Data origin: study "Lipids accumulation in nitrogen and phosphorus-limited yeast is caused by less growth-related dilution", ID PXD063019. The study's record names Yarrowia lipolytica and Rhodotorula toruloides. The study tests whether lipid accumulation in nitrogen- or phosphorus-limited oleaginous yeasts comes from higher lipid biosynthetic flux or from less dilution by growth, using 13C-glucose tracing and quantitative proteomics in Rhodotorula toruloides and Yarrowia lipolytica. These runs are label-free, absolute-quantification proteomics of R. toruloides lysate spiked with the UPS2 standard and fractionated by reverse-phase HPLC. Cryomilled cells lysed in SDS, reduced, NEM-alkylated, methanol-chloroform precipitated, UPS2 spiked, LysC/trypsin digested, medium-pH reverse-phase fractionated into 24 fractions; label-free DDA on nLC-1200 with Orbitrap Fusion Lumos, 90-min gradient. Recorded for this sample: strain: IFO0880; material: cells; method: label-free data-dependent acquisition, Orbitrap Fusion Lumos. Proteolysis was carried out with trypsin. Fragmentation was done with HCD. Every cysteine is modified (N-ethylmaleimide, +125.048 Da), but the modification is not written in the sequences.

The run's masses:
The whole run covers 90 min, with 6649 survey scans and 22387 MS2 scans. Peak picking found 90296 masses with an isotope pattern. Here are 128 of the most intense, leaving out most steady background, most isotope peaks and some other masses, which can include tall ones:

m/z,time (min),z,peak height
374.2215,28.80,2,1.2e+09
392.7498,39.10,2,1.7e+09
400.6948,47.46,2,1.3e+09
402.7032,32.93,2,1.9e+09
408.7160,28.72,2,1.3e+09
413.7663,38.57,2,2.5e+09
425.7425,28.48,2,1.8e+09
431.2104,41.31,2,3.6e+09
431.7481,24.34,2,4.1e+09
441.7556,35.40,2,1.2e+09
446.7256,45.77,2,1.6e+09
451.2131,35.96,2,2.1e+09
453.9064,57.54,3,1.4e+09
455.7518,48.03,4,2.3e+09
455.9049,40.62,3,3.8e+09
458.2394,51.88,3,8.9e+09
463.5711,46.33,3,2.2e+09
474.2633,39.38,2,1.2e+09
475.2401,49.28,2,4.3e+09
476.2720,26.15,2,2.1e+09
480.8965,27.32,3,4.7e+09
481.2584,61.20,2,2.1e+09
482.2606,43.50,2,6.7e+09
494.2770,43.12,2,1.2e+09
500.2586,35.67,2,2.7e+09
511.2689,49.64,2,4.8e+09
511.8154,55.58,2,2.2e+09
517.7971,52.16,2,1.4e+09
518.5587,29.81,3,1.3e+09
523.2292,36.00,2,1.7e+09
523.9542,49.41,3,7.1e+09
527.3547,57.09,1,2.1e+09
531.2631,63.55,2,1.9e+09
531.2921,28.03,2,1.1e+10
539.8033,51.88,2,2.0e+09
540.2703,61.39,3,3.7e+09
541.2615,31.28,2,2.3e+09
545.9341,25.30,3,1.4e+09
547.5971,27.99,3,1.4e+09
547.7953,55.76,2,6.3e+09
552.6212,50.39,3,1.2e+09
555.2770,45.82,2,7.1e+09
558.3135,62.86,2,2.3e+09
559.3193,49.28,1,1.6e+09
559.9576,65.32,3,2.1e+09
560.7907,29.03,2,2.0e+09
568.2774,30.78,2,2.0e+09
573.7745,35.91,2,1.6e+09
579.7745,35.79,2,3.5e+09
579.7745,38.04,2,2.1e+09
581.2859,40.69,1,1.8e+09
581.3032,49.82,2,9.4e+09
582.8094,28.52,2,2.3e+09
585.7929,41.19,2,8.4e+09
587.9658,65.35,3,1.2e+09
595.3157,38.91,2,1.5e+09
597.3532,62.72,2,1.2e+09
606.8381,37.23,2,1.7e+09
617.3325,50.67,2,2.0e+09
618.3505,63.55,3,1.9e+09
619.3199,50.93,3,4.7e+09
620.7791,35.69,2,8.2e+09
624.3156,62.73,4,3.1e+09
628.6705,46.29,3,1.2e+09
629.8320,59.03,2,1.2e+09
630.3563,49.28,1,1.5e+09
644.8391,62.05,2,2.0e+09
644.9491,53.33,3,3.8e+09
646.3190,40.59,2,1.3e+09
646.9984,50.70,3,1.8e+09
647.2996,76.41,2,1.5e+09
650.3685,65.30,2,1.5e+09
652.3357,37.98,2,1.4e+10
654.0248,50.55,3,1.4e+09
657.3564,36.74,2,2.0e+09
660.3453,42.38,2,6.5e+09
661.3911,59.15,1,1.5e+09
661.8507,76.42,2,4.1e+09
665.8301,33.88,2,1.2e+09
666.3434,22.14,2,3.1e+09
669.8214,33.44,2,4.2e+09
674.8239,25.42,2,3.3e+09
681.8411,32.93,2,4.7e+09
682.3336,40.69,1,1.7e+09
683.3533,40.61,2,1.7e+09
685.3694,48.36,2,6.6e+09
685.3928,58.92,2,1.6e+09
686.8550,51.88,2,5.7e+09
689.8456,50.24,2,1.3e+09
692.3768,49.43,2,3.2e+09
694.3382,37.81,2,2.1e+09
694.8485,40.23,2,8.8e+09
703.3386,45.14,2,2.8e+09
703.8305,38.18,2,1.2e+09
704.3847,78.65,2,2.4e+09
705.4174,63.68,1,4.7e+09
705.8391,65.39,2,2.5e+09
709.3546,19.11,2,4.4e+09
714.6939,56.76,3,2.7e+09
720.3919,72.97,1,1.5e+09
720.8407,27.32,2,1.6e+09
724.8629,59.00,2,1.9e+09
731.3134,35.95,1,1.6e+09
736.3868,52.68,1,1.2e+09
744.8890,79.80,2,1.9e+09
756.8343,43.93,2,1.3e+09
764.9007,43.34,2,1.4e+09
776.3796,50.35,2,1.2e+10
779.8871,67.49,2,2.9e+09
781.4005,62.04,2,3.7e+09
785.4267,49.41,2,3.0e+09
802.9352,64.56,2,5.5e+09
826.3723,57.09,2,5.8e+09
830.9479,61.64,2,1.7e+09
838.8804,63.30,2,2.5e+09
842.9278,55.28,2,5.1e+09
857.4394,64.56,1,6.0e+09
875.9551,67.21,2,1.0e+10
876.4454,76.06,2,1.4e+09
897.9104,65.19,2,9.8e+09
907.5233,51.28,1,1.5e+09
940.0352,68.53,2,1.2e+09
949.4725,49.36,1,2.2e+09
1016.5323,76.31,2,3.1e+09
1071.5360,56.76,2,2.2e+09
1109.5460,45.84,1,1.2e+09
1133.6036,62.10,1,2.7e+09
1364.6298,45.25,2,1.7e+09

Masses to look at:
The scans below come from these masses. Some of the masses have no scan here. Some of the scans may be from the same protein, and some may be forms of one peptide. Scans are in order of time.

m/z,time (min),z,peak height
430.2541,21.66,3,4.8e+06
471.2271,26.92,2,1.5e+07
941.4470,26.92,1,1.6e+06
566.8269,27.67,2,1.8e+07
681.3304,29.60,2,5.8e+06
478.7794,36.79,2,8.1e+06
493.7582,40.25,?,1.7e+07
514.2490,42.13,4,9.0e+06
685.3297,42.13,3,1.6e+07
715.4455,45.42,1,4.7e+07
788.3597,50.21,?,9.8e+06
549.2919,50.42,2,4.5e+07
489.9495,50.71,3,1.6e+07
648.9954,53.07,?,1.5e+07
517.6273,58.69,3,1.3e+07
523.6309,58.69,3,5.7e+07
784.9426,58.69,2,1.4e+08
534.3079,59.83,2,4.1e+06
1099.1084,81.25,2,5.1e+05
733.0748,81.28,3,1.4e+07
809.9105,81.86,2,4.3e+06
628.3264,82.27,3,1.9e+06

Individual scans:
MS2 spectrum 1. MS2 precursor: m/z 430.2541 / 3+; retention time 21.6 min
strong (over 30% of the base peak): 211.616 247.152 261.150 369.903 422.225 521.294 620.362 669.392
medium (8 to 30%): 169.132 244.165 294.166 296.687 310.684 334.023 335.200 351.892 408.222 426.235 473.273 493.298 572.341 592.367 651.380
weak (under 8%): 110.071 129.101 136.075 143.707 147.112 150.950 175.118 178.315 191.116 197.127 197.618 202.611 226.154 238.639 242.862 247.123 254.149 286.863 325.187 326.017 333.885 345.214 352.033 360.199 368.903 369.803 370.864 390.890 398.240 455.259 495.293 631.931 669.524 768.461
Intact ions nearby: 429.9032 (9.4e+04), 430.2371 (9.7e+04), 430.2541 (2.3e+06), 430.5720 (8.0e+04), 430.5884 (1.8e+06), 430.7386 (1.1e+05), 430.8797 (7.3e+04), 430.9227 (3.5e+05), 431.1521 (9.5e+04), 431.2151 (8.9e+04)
Annotation: 147.112 (y1); 244.165 (y2); 345.214 (y3); 473.273 (y5); 572.341 (y6); 669.392 (y7); 335.200 (y7++); 768.461 (y8); 294.166 (b2); 422.225 (b3); 211.616 (b3++); 521.294 (b4); 261.150 (b4++); 620.362 (b5); 310.684 (b5++); 129.101 (y1-H2O); 226.154 (y2-H2O); 398.240 (y4-H2O); 455.259 (y5-H2O); 651.380 (y7-H2O); 202.611 (b3-H2O++); 493.298 (a4); 592.367 (a5); 169.132 (int VP-CO); 197.127 (int VP); 254.149 (int PVG); 325.187 (int PVGA); 426.235 (int PVGAT); 110.071 (immonium H)
Rank 1: RHQVVPVGATPK
Assignment confidence: 0.99

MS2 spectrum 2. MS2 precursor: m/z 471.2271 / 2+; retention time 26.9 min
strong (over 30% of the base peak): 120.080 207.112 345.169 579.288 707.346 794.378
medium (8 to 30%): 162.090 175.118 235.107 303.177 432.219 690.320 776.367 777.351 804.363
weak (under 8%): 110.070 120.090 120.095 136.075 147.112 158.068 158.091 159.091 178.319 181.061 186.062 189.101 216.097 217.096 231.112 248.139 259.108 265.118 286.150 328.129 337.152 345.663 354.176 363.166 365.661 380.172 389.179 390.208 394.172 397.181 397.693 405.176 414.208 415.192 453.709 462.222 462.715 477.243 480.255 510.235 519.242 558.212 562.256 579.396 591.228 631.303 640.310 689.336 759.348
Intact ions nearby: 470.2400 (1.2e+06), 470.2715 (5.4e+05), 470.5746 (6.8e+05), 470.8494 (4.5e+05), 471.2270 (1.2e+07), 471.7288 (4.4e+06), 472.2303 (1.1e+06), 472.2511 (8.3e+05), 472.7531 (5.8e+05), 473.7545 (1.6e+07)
Annotation: 175.118 (y1); 303.177 (y2); 432.219 (y3); 579.288 (y4); 707.346 (y5); 354.176 (y5++); 794.378 (y6); 397.693 (y6++); 235.107 (b2); 363.166 (b3); 510.235 (b4); 158.091 (y1-NH3); 286.150 (y2-NH3); 414.208 (y3-H2O); 415.192 (y3-NH3); 562.256 (y4-NH3); 689.336 (y5-H2O); 690.320 (y5-NH3); 345.169 (y5-H2O++); 345.663 (y5-NH3++); 776.367 (y6-H2O); 777.351 (y6-NH3); 389.179 (y6-NH3++); 217.096 (b2-H2O); 207.112 (a2); 462.222 (precursor-H2O++); 462.715 (precursor-NH3++); 216.097 (int SQ); 405.176 (int QFE); 120.080 (immonium F)
Rank 1: FSQFEQR
Assignment confidence: 0.99

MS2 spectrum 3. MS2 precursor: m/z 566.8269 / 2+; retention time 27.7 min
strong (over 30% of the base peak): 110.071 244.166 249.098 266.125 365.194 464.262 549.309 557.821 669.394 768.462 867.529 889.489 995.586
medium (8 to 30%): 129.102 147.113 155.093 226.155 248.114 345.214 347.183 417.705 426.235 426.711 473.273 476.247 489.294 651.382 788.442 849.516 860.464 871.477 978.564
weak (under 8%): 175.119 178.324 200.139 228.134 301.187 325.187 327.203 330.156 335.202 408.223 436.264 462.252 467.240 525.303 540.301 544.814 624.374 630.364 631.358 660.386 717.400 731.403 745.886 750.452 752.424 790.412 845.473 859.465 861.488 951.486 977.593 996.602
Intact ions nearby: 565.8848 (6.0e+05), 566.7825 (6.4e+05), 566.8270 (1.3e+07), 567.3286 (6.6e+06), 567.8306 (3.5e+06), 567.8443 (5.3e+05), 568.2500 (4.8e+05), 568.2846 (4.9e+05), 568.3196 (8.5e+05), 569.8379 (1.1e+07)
Against scan 1, the neutral mass is about 156.10 Da lighter. Recurring here: scan 1's y1, y2, y3, y5, y7, y7++ and y8. Moved by the same mass: scan 1's b3 to 266.125 (b2 here), b4 to 365.194 (b3 here), b5 to 464.262 (b4 here).
Annotation: 147.113 (y1); 244.166 (y2); 345.214 (y3); 473.273 (y5); 669.394 (y7); 335.202 (y7++); 768.462 (y8); 867.529 (y9); 995.586 (y10); 266.125 (b2); 365.194 (b3); 464.262 (b4); 660.386 (b6); 717.400 (b7); 788.442 (b8); 889.489 (b9); 129.102 (y1-H2O); 226.155 (y2-H2O); 327.203 (y3-H2O); 228.134 (y5-H2O++); 651.382 (y7-H2O); 750.452 (y8-H2O); 849.516 (y9-H2O); 978.564 (y10-NH3); 489.294 (y10-H2O++); 248.114 (b2-H2O); 249.098 (b2-NH3); 347.183 (b3-H2O); 871.477 (b9-H2O); 436.264 (a4); 557.821 (precursor-H2O++); 325.187 (int PVGA); 426.235 (int PVGAT); 110.071 (immonium H)
Rank 1: HQVVPVGATPK
Assignment confidence: 0.99

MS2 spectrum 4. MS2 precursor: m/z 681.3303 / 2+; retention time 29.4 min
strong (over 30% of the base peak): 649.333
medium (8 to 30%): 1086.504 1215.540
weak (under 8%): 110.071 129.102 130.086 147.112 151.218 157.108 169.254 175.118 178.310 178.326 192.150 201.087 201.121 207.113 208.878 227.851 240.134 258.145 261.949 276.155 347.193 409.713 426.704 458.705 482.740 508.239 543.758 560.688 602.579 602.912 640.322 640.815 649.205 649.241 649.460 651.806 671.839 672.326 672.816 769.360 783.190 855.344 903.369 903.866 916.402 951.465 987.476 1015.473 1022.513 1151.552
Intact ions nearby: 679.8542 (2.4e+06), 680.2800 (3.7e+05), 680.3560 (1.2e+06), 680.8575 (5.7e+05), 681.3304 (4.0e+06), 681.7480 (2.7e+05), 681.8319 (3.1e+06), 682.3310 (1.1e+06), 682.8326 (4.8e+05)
Annotation: 147.112 (y1); 276.155 (y2); 347.193 (y3); 769.360 (b6); 916.402 (b7); 458.705 (b7++); 1015.473 (b8); 508.239 (b8++); 1086.504 (b9); 543.758 (b9++); 1215.540 (b10); 129.102 (y1-H2O); 130.086 (y1-NH3); 258.145 (y2-H2O); 1022.513 (b9-CH4SO); 1151.552 (b10-CH4SO); 987.476 (a8); 649.333 (precursor-CH4SO++); 672.326 (precursor-H2O++); 672.816 (precursor-NH3++)
Rank 1: RPTSCVM[Oxidation]VAEK
Assignment confidence: 0.99

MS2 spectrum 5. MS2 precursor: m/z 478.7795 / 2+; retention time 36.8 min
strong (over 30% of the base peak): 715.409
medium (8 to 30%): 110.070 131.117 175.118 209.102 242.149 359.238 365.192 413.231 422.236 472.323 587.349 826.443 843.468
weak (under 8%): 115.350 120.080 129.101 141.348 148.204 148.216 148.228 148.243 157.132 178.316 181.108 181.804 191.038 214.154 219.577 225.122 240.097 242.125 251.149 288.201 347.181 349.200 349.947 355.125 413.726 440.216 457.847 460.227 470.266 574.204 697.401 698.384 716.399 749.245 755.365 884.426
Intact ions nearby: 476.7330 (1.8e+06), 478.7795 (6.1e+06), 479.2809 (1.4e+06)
Annotation: 175.118 (y1); 288.201 (y2); 359.238 (y3); 472.323 (y4); 587.349 (y5); 715.409 (y6); 843.468 (y7); 422.236 (y7++); 242.149 (b2); 697.401 (y6-H2O); 698.384 (y6-NH3); 349.200 (y6-H2O++); 826.443 (y7-NH3); 413.231 (y7-H2O++); 413.726 (y7-NH3++); 225.122 (b2-NH3); 214.154 (a2); 470.266 (precursor-NH3++)
Rank 1: IQQDLAIR
Assignment confidence: 0.99

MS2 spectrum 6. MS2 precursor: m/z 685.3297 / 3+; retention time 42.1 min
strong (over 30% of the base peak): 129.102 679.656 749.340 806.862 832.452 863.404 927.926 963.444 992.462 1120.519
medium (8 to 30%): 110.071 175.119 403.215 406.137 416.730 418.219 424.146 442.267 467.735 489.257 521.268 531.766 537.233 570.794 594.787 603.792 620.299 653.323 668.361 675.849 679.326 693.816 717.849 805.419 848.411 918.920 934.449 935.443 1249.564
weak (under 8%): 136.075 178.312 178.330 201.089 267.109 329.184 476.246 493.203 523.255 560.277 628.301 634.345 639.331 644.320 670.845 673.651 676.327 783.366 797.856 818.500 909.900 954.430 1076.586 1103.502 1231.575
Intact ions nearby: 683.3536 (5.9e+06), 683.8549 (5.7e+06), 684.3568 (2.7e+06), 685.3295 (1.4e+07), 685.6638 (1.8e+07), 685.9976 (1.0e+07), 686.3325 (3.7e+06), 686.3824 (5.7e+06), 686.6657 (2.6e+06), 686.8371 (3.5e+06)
Annotation: 175.119 (y1); 418.219 (y3); 489.257 (y4); 620.299 (y5); 749.340 (y6); 848.411 (y7); 935.443 (y8); 992.462 (y9); 1120.519 (y10); 1249.564 (y11); 693.816 (y12++); 806.862 (y14++); 863.404 (y15++); 927.926 (y16++); 963.444 (y17++); 329.184 (b3); 442.267 (b4); 668.361 (b6); 805.419 (b7); 403.215 (b7++); 467.735 (b8++); 531.766 (b9++); 560.277 (b10++); 603.792 (b11++); 653.323 (b12++); 717.849 (b13++); 783.366 (b14++); 1103.502 (y10-NH3); 797.856 (y14-H2O++); 918.920 (y16-H2O++); 954.430 (y17-H2O++); 523.255 (b9-NH3++); 594.787 (b11-H2O++); 644.320 (b12-H2O++); 679.326 (precursor-H2O+++); 679.656 (precursor-NH3+++); 201.089 (int AE); 267.109 (int EH); 493.203 (int PEHE); 110.071 (immonium H)
Rank 1: KAELPEHEQGSVEMAGWR
Assignment confidence: 0.99

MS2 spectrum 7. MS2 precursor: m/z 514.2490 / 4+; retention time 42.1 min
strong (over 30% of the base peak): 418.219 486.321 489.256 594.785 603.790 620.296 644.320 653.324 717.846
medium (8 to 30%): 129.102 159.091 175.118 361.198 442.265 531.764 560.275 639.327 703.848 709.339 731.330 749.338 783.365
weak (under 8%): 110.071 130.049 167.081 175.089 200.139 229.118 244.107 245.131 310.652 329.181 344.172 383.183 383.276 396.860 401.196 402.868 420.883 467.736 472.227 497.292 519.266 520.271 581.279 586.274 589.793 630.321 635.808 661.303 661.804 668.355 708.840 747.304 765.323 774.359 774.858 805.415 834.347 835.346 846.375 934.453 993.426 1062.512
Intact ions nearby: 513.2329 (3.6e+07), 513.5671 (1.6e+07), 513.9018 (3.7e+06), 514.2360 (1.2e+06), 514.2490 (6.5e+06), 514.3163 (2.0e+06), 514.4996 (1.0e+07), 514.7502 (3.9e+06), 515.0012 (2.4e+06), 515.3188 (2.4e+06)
The same neutral mass as scan 6, at another charge and at about the same time. Shared peaks include scan 6's b12++, b13++, b14++, y1, y3, y4, y5 and y6.
Annotation: 175.118 (y1); 361.198 (y2); 418.219 (y3); 489.256 (y4); 245.131 (y4++); 620.296 (y5); 310.652 (y5++); 749.338 (y6); 200.139 (b2); 329.181 (b3); 442.265 (b4); 668.355 (b6); 805.415 (b7); 934.453 (b8); 467.736 (b8++); 1062.512 (b9); 531.764 (b9++); 560.275 (b10++); 603.790 (b11++); 653.324 (b12++); 717.846 (b13++); 783.365 (b14++); 344.172 (y2-NH3); 401.196 (y3-NH3); 472.227 (y4-NH3); 731.330 (y6-H2O); 594.785 (b11-H2O++); 644.320 (b12-H2O++); 708.840 (b13-H2O++); 709.339 (b13-NH3++); 774.359 (b14-H2O++); 774.858 (b14-NH3++); 229.118 (int VE); 244.107 (int GW); 110.071 (immonium H); 159.091 (immonium W)
Rank 1: KAELPEHEQGSVEMAGWR
Assignment confidence: 0.99

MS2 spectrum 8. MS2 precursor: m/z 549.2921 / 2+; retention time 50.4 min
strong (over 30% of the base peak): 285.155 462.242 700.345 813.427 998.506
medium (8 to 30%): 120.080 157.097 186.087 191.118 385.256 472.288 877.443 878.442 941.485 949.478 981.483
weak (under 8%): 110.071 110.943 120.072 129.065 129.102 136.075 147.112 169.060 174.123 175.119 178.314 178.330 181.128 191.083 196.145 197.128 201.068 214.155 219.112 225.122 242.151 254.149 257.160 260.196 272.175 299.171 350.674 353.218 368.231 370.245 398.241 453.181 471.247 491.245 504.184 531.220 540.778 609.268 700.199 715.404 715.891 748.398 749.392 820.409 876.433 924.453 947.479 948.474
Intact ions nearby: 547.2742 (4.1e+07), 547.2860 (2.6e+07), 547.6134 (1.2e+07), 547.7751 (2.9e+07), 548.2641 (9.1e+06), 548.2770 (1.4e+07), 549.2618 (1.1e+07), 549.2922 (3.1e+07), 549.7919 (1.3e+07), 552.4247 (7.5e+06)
Annotation: 175.119 (y1); 385.256 (y3); 472.288 (y4); 700.345 (y5); 350.674 (y5++); 813.427 (y6); 941.485 (y7); 471.247 (y7++); 998.506 (y8); 157.097 (b2); 285.155 (b3); 398.241 (b4); 368.231 (y3-NH3); 924.453 (y7-NH3); 462.242 (y7-H2O++); 981.483 (y8-NH3); 491.245 (y8-NH3++); 609.268 (b5-NH3); 129.102 (a2); 257.160 (a3); 370.245 (a4); 540.778 (precursor-NH3++); 186.087 (int GQ); 214.155 (int QI-CO); 242.151 (int QI); 299.171 (int GQI)
Rank 1: VGQICSPIR
Assignment confidence: 0.99

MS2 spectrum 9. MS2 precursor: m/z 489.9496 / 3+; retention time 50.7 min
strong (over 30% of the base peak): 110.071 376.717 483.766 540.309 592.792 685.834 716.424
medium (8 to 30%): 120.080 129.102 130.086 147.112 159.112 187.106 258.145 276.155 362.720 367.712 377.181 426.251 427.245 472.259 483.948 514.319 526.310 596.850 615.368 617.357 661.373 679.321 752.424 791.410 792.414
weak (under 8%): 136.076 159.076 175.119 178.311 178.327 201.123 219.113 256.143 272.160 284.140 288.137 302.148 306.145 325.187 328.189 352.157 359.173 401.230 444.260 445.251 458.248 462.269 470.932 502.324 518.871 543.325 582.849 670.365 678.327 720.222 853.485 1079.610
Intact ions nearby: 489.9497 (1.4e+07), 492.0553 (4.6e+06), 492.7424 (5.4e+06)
Annotation: 147.112 (y1); 276.155 (y2); 502.324 (y4); 617.357 (y5); 716.424 (y6); 853.485 (y7); 427.245 (y7++); 401.230 (b3); 201.123 (b3++); 514.319 (b4); 615.368 (b5); 752.424 (b6); 376.717 (b6++); 426.251 (b7++); 483.766 (b8++); 1079.610 (b9); 540.309 (b9++); 596.850 (b10++); 661.373 (b11++); 129.102 (y1-H2O); 130.086 (y1-NH3); 258.145 (y2-H2O); 367.712 (b6-H2O++); 483.948 (precursor-H2O+++); 328.189 (int VDL); 110.071 (immonium H)
Rank 1: RMILTHVDLIEK
Assignment confidence: 0.99

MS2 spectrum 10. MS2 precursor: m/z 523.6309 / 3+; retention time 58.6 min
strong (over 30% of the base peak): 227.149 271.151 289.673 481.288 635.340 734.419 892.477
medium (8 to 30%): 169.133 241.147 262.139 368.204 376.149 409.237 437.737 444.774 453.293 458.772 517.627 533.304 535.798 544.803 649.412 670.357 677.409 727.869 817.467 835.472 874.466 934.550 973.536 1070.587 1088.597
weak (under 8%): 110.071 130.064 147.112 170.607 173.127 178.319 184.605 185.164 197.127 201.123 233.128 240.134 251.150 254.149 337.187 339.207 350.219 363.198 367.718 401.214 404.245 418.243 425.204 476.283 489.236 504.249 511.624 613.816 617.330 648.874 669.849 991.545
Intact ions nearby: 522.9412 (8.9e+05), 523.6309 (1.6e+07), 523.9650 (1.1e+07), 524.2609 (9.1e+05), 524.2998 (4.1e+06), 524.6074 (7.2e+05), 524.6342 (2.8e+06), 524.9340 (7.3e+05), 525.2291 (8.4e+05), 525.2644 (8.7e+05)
Annotation: 147.112 (y1); 262.139 (y2); 425.204 (y3); 635.340 (y5); 892.477 (y8); 991.545 (y9); 1088.597 (y10); 544.803 (y10++); 271.151 (b2); 368.204 (b3); 184.605 (b3++); 481.288 (b4); 241.147 (b4++); 289.673 (b5++); 677.409 (b6); 339.207 (b6++); 367.718 (b7++); 835.472 (b8); 418.243 (b8++); 934.550 (b9); 504.249 (y4-H2O); 617.330 (y5-H2O); 874.466 (y8-H2O); 437.737 (y8-H2O++); 973.536 (y9-H2O); 1070.587 (y10-H2O); 535.798 (y10-H2O++); 817.467 (b8-H2O); 409.237 (b8-H2O++); 458.772 (b9-H2O++); 453.293 (a4); 649.412 (a6); 517.627 (precursor-H2O+++); 169.133 (int PV-CO); 173.127 (int TV-CO); 197.127 (int PV); 201.123 (int TV); 254.149 (int PVG); 376.149 (int PYD); 489.236 (int LPYD)
Rank 1: RNPLPVGTVLPYDK
Assignment confidence: 0.99

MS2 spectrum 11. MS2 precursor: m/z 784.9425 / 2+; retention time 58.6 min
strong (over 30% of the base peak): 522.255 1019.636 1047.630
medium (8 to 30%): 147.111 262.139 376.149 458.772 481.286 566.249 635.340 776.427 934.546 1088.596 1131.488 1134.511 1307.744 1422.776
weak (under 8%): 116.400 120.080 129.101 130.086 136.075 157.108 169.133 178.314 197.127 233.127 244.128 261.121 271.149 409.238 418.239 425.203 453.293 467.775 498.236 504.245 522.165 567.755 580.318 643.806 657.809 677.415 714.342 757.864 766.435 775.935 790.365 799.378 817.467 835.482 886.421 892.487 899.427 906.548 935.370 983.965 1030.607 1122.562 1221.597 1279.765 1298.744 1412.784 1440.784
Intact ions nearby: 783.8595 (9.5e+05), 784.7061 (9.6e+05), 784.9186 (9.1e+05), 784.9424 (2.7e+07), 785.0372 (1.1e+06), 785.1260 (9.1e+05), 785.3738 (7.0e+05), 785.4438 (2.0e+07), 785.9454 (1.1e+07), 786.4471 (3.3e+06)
Same neutral mass as scan 10, in a different charge state and at about the same time. The peaks in common include scan 10's b8++, b9, y1, y2, y3, y5, y8 and y10.
Annotation: 147.111 (y1); 262.139 (y2); 425.203 (y3); 522.255 (y4); 635.340 (y5); 892.487 (y8); 1088.596 (y10); 1298.744 (y12); 1412.784 (y13); 271.149 (b2); 481.286 (b4); 677.415 (b6); 835.482 (b8); 418.239 (b8++); 934.546 (b9); 467.775 (b9++); 1047.630 (b10); 1307.744 (b12); 1422.776 (b13); 129.101 (y1-H2O); 130.086 (y1-NH3); 244.128 (y2-H2O); 504.245 (y4-H2O); 817.467 (b8-H2O); 409.238 (b8-H2O++); 458.772 (b9-H2O++); 1030.607 (b10-NH3); 453.293 (a4); 906.548 (a9); 1019.636 (a10); 775.935 (precursor-H2O++); 776.427 (precursor-NH3++); 169.133 (int PV-CO); 197.127 (int PV); 233.127 (int PY-CO); 261.121 (int PY); 376.149 (int PYD); 136.075 (immonium Y)
Rank 1: RNPLPVGTVLPYDK
Assignment confidence: 0.99

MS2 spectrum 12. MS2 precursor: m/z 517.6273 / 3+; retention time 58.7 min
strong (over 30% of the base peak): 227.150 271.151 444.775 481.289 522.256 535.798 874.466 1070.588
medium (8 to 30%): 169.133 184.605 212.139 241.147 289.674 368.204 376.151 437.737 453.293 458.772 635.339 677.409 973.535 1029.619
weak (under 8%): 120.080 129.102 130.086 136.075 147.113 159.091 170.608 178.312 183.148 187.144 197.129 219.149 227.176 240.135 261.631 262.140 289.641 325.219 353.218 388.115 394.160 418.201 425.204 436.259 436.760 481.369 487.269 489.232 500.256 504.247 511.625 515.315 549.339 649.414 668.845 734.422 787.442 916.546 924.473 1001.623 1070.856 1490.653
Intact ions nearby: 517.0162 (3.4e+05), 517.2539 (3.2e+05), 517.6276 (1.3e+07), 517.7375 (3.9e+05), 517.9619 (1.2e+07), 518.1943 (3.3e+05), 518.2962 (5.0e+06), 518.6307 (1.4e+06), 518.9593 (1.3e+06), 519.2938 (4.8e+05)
Against scan 11, the neutral mass is about 18.01 Da lighter. The peaks in common include that scan's b2, b4, b6, y1, y2, y3, y4 and y5. Shifted by that mass, divided by the ion's charge: that scan's b9++ to 458.772, b10 to 1029.619, y8 to 874.466, y10 to 1070.588.
Annotation: 147.113 (y1); 262.140 (y2); 425.204 (y3); 522.256 (y4); 261.631 (y4++); 635.339 (y5); 874.466 (y8); 437.737 (y8++); 973.535 (y9); 487.269 (y9++); 1070.588 (y10); 535.798 (y10++); 271.151 (b2); 368.204 (b3); 184.605 (b3++); 481.289 (b4); 241.147 (b4++); 289.674 (b5++); 677.409 (b6); 458.772 (b9++); 1029.619 (b10); 515.315 (b10++); 129.102 (y1-H2O); 130.086 (y1-NH3); 504.247 (y4-H2O); 453.293 (a4); 649.414 (a6); 1001.623 (a10); 511.625 (precursor-H2O+++); 169.133 (int PV-CO); 197.129 (int PV); 240.135 (int VGT[Dehydrated]); 353.218 (int GT[Dehydrated]VL); 376.151 (int PYD); 436.259 (int PVGT[Dehydrated]V); 489.232 (int LPYD); 549.339 (int PVGT[Dehydrated]VL); 136.075 (immonium Y)
Rank 1: RNPLPVGT[Dehydrated]VLPYDK
Assignment confidence: 0.85

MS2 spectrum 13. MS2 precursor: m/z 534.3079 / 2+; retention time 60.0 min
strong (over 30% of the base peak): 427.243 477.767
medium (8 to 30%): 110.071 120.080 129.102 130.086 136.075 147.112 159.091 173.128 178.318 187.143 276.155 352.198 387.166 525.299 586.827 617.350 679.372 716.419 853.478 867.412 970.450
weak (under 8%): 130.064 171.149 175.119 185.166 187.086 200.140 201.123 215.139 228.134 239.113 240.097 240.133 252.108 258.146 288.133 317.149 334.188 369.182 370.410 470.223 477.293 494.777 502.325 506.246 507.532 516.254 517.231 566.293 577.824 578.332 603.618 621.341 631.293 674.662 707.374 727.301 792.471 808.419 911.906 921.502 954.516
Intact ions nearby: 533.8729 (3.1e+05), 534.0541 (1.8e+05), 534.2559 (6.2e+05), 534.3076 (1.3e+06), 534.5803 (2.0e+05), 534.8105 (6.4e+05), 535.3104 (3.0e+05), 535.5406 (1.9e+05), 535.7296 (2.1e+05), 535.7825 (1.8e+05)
Relative to scan 9, this peptide measures about 400.23 Da lighter. Recurring here: that scan's y1, y2, y4, y5, y6, y7 and y7++. Shifted by that mass: scan 9's b5 to 215.139 (b2 here), b6 to 352.198 (b3 here), b9 to 679.372 (b6 here).
Annotation: 147.112 (y1); 276.155 (y2); 502.325 (y4); 617.350 (y5); 716.419 (y6); 853.478 (y7); 427.243 (y7++); 477.767 (y8++); 215.139 (b2); 352.198 (b3); 566.293 (b5); 679.372 (b6); 921.502 (b8); 129.102 (y1-H2O); 130.086 (y1-NH3); 258.146 (y2-H2O); 334.188 (b3-H2O); 187.143 (a2); 525.299 (precursor-H2O++); 239.113 (int TH); 110.071 (immonium H)
Rank 1: LTHVDLIEK
Assignment confidence: 0.99

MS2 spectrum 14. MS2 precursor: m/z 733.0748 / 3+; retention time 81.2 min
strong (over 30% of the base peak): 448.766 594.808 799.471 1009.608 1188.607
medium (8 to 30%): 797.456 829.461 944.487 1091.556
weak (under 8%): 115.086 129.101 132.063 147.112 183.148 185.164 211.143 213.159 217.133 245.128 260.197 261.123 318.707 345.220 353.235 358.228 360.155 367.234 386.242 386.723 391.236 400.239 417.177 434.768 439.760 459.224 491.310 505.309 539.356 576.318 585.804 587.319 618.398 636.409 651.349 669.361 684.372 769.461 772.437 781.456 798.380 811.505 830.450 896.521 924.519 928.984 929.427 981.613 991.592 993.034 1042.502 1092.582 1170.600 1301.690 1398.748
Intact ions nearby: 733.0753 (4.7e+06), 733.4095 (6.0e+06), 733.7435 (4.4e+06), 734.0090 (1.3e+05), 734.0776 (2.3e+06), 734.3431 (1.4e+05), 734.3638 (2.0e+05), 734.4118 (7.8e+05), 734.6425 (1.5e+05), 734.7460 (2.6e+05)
Annotation: 147.112 (y1); 260.197 (y2); 391.236 (y3); 576.318 (y5); 772.437 (y7); 386.723 (y7++); 829.461 (y8); 944.487 (y9); 1091.556 (y10); 1188.607 (y11); 594.808 (y11++); 1301.690 (y12); 651.349 (y12++); 1398.748 (y13); 928.984 (y17++); 993.034 (y18++); 213.159 (b2); 539.356 (b5); 636.409 (b6); 318.707 (b6++); 799.471 (b7); 400.239 (b7++); 896.521 (b8); 448.766 (b8++); 1009.608 (b9); 505.309 (b9++); 129.101 (y1-H2O); 1170.600 (y11-H2O); 585.804 (y11-H2O++); 211.143 (b4-NH3++); 618.398 (b6-H2O); 781.456 (b7-H2O); 439.760 (b8-H2O++); 991.592 (b9-H2O); 185.164 (a2); 981.613 (a9); 217.133 (int PF-CO); 245.128 (int PF); 261.123 (int PY); 360.155 (int PFD); 417.177 (int PFDG); 459.224 (int PTPY); 669.361 (int PTPYPI)
Rank 1: LVKPTPYPIPFDGPVGQMLK
Assignment confidence: 0.99

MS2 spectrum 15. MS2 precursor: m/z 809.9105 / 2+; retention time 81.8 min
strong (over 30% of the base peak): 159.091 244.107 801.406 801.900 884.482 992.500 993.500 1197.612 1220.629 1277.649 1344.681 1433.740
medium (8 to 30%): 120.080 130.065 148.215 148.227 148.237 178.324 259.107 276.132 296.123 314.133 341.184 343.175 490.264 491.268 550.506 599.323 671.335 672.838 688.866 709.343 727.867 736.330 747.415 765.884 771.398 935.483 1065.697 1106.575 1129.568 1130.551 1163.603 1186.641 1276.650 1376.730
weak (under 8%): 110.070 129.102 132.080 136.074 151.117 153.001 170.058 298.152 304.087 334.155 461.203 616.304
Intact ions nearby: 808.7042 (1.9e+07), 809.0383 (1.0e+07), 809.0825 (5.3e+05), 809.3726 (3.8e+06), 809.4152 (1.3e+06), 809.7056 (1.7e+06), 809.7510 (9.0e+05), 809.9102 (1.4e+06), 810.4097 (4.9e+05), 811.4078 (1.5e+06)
Annotation: 490.264 (y4); 747.415 (y6); 935.483 (y8); 992.500 (y9); 1276.650 (y13); 244.107 (b2); 343.175 (b3); 1129.568 (b12); 801.406 (precursor-NH3++); 120.080 (immonium F); 159.091 (immonium W)
Rank 1: WGVGGGLGGMTRPNLF
Assignment confidence: 0.90

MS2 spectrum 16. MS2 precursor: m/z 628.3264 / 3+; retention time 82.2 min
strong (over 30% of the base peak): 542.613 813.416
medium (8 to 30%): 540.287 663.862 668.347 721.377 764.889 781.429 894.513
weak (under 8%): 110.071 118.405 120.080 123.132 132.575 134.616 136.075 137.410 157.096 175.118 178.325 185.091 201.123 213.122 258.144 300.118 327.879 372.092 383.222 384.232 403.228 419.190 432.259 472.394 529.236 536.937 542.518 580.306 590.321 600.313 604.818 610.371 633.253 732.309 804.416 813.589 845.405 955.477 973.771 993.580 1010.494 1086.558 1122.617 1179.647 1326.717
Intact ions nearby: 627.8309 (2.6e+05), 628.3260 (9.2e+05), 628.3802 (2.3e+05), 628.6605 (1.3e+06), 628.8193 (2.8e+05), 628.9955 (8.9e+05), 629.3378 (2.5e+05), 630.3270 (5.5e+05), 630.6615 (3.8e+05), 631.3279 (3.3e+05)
Annotation: 175.118 (y1); 403.228 (y3); 540.287 (y4); 668.347 (y5); 781.429 (y6); 894.513 (y7); 993.580 (y8); 1122.617 (y9); 1179.647 (y10); 590.321 (y10++); 1326.717 (y11); 663.862 (y11++); 721.377 (y12++); 764.889 (y13++); 813.416 (y14++); 542.613 (y14+++); 580.306 (y15+++); 258.144 (b3); 804.416 (y14-H2O++); 157.096 (int PS-CO); 185.091 (int PS); 300.118 (int PSD); 633.253 (int PSDFGE); 110.071 (immonium H); 120.080 (immonium F)
Rank 1: SGLPSDFGEVILQHVER
Assignment confidence: 0.99

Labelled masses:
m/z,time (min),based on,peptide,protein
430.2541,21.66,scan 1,RHQVVPVGATPK,RHTO0S13e03730g1_1 (A0A061BAG9)
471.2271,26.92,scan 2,FSQFEQR,BY PROTMAP: gi|342320207|gb|EGU12149.1| putative Microtubule-associated protein [Rhodotorula glutinis ATCC 204091] (A0A0K3CMW8)
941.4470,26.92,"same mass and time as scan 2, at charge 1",FSQFEQR,BY PROTMAP: gi|342320207|gb|EGU12149.1| putative Microtubule-associated protein [Rhodotorula glutinis ATCC 204091] (A0A0K3CMW8)
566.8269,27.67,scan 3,HQVVPVGATPK,RHTO0S13e03730g1_1 (A0A061BAG9)
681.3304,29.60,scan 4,RPTSCVM[Oxidation]VAEK,BY PROTMAP: gi|342320207|gb|EGU12149.1| putative Microtubule-associated protein [Rhodotorula glutinis ATCC 204091] (A0A0K3CMW8)
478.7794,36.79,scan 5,IQQDLAIR,BY PROTMAP: gi|472582914|gb|EMS20576.1| protein of ketopantoate reductase family [Rhodosporidium toruloides NP11] gi|647396756|emb|CDR39256.1| RHTO0S04e03290g1_1 [Rhodosporidium toruloides] (A0A0K3CKP1)
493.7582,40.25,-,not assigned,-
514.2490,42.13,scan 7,KAELPEHEQGSVEMAGWR,BY PROTMAP: gi|472582914|gb|EMS20576.1| protein of ketopantoate reductase family [Rhodosporidium toruloides NP11] gi|647396756|emb|CDR39256.1| RHTO0S04e03290g1_1 [Rhodosporidium toruloides] (A0A0K3CKP1)
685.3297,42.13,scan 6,KAELPEHEQGSVEMAGWR,BY PROTMAP: gi|472582914|gb|EMS20576.1| protein of ketopantoate reductase family [Rhodosporidium toruloides NP11] gi|647396756|emb|CDR39256.1| RHTO0S04e03290g1_1 [Rhodosporidium toruloides] (A0A0K3CKP1)
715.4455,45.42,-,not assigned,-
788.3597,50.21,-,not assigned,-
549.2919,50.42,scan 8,VGQICSPIR,Intradiol ring-cleavage dioxygenase (A0A2T0AFV7)
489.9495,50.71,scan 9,RMILTHVDLIEK,"DNA-directed RNA polymerases I, II, and III subunit RPABC5 (A0A061BAN5)"
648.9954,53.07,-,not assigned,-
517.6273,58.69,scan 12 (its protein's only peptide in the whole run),RNPLPVGT[Dehydrated]VLPYDK,Cytoplasmic protein (A0A0K3CR56) (rests on one peptide)
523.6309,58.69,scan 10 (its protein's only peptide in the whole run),RNPLPVGTVLPYDK,Cytoplasmic protein (A0A0K3CR56) (rests on one peptide)
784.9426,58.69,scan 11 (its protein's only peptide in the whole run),RNPLPVGTVLPYDK,Cytoplasmic protein (A0A0K3CR56) (rests on one peptide)
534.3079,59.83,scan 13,LTHVDLIEK,"DNA-directed RNA polymerases I, II, and III subunit RPABC5 (A0A061BAN5)"
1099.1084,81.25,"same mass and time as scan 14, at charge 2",LVKPTPYPIPFDGPVGQMLK,Intradiol ring-cleavage dioxygenase (A0A2T0AFV7)
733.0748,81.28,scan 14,LVKPTPYPIPFDGPVGQMLK,Intradiol ring-cleavage dioxygenase (A0A2T0AFV7)
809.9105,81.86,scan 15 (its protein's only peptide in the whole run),WGVGGGLGGMTRPNLF,BY PROTMAP: gi|647402062|emb|CDR48370.1| RHTO0S17e02190g1_1 [Rhodosporidium toruloides] (A0A0K3CL49) (rests on one peptide)
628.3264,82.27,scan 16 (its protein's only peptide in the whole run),SGLPSDFGEVILQHVER,BY PROTMAP: gi|472584333|gb|EMS21927.1| Rho guanyl-nucleotide exchange factor [Rhodosporidium toruloides NP11] gi|647395334|emb|CDR36662.1| RHTO0S02e05182g1_1 [Rhodosporidium toruloides] (A0A0K3CFW5) (rests on one peptide)

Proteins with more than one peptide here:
- Scans 1 and 3: 2 peptides of RHTO0S13e03730g1_1 (RHTO0S_13e03730g, A0A061BAG9). These scans cover residues 602-613 of its 736 residues.
- Scans 2 and 4: 2 peptides of BY PROTMAP: gi|342320207|gb|EGU12149.1| putative Microtubule-associated protein [Rhodotorula glutinis ATCC 204091] (FGENESH: predicted gene_11.157, A0A0K3CMW8). These scans cover residues 132-142 and 449-455 of its 1114 residues.
- Scans 5, 6 and 7: 2 peptides of BY PROTMAP: gi|472582914|gb|EMS20576.1| protein of ketopantoate reductase family [Rhodosporidium toruloides NP11] gi|647396756|emb|CDR39256.1| RHTO0S04e03290g1_1 [Rhodosporidium toruloides] (FGENESH: predicted gene_9.222, A0A0K3CKP1). These scans cover residues 394-401 and 440-457 of its 472 residues.
- Scans 8 and 14: 2 peptides of Intradiol ring-cleavage dioxygenase (AAT19DRAFT_12306, A0A2T0AFV7). These scans cover residues 109-117 and 234-253 of its 356 residues.
- Scans 9 and 13: 2 peptides of DNA-directed RNA polymerases I, II, and III subunit RPABC5 (AAT19DRAFT_11859, A0A061BAN5). These scans cover residues 47-58 of its 74 residues.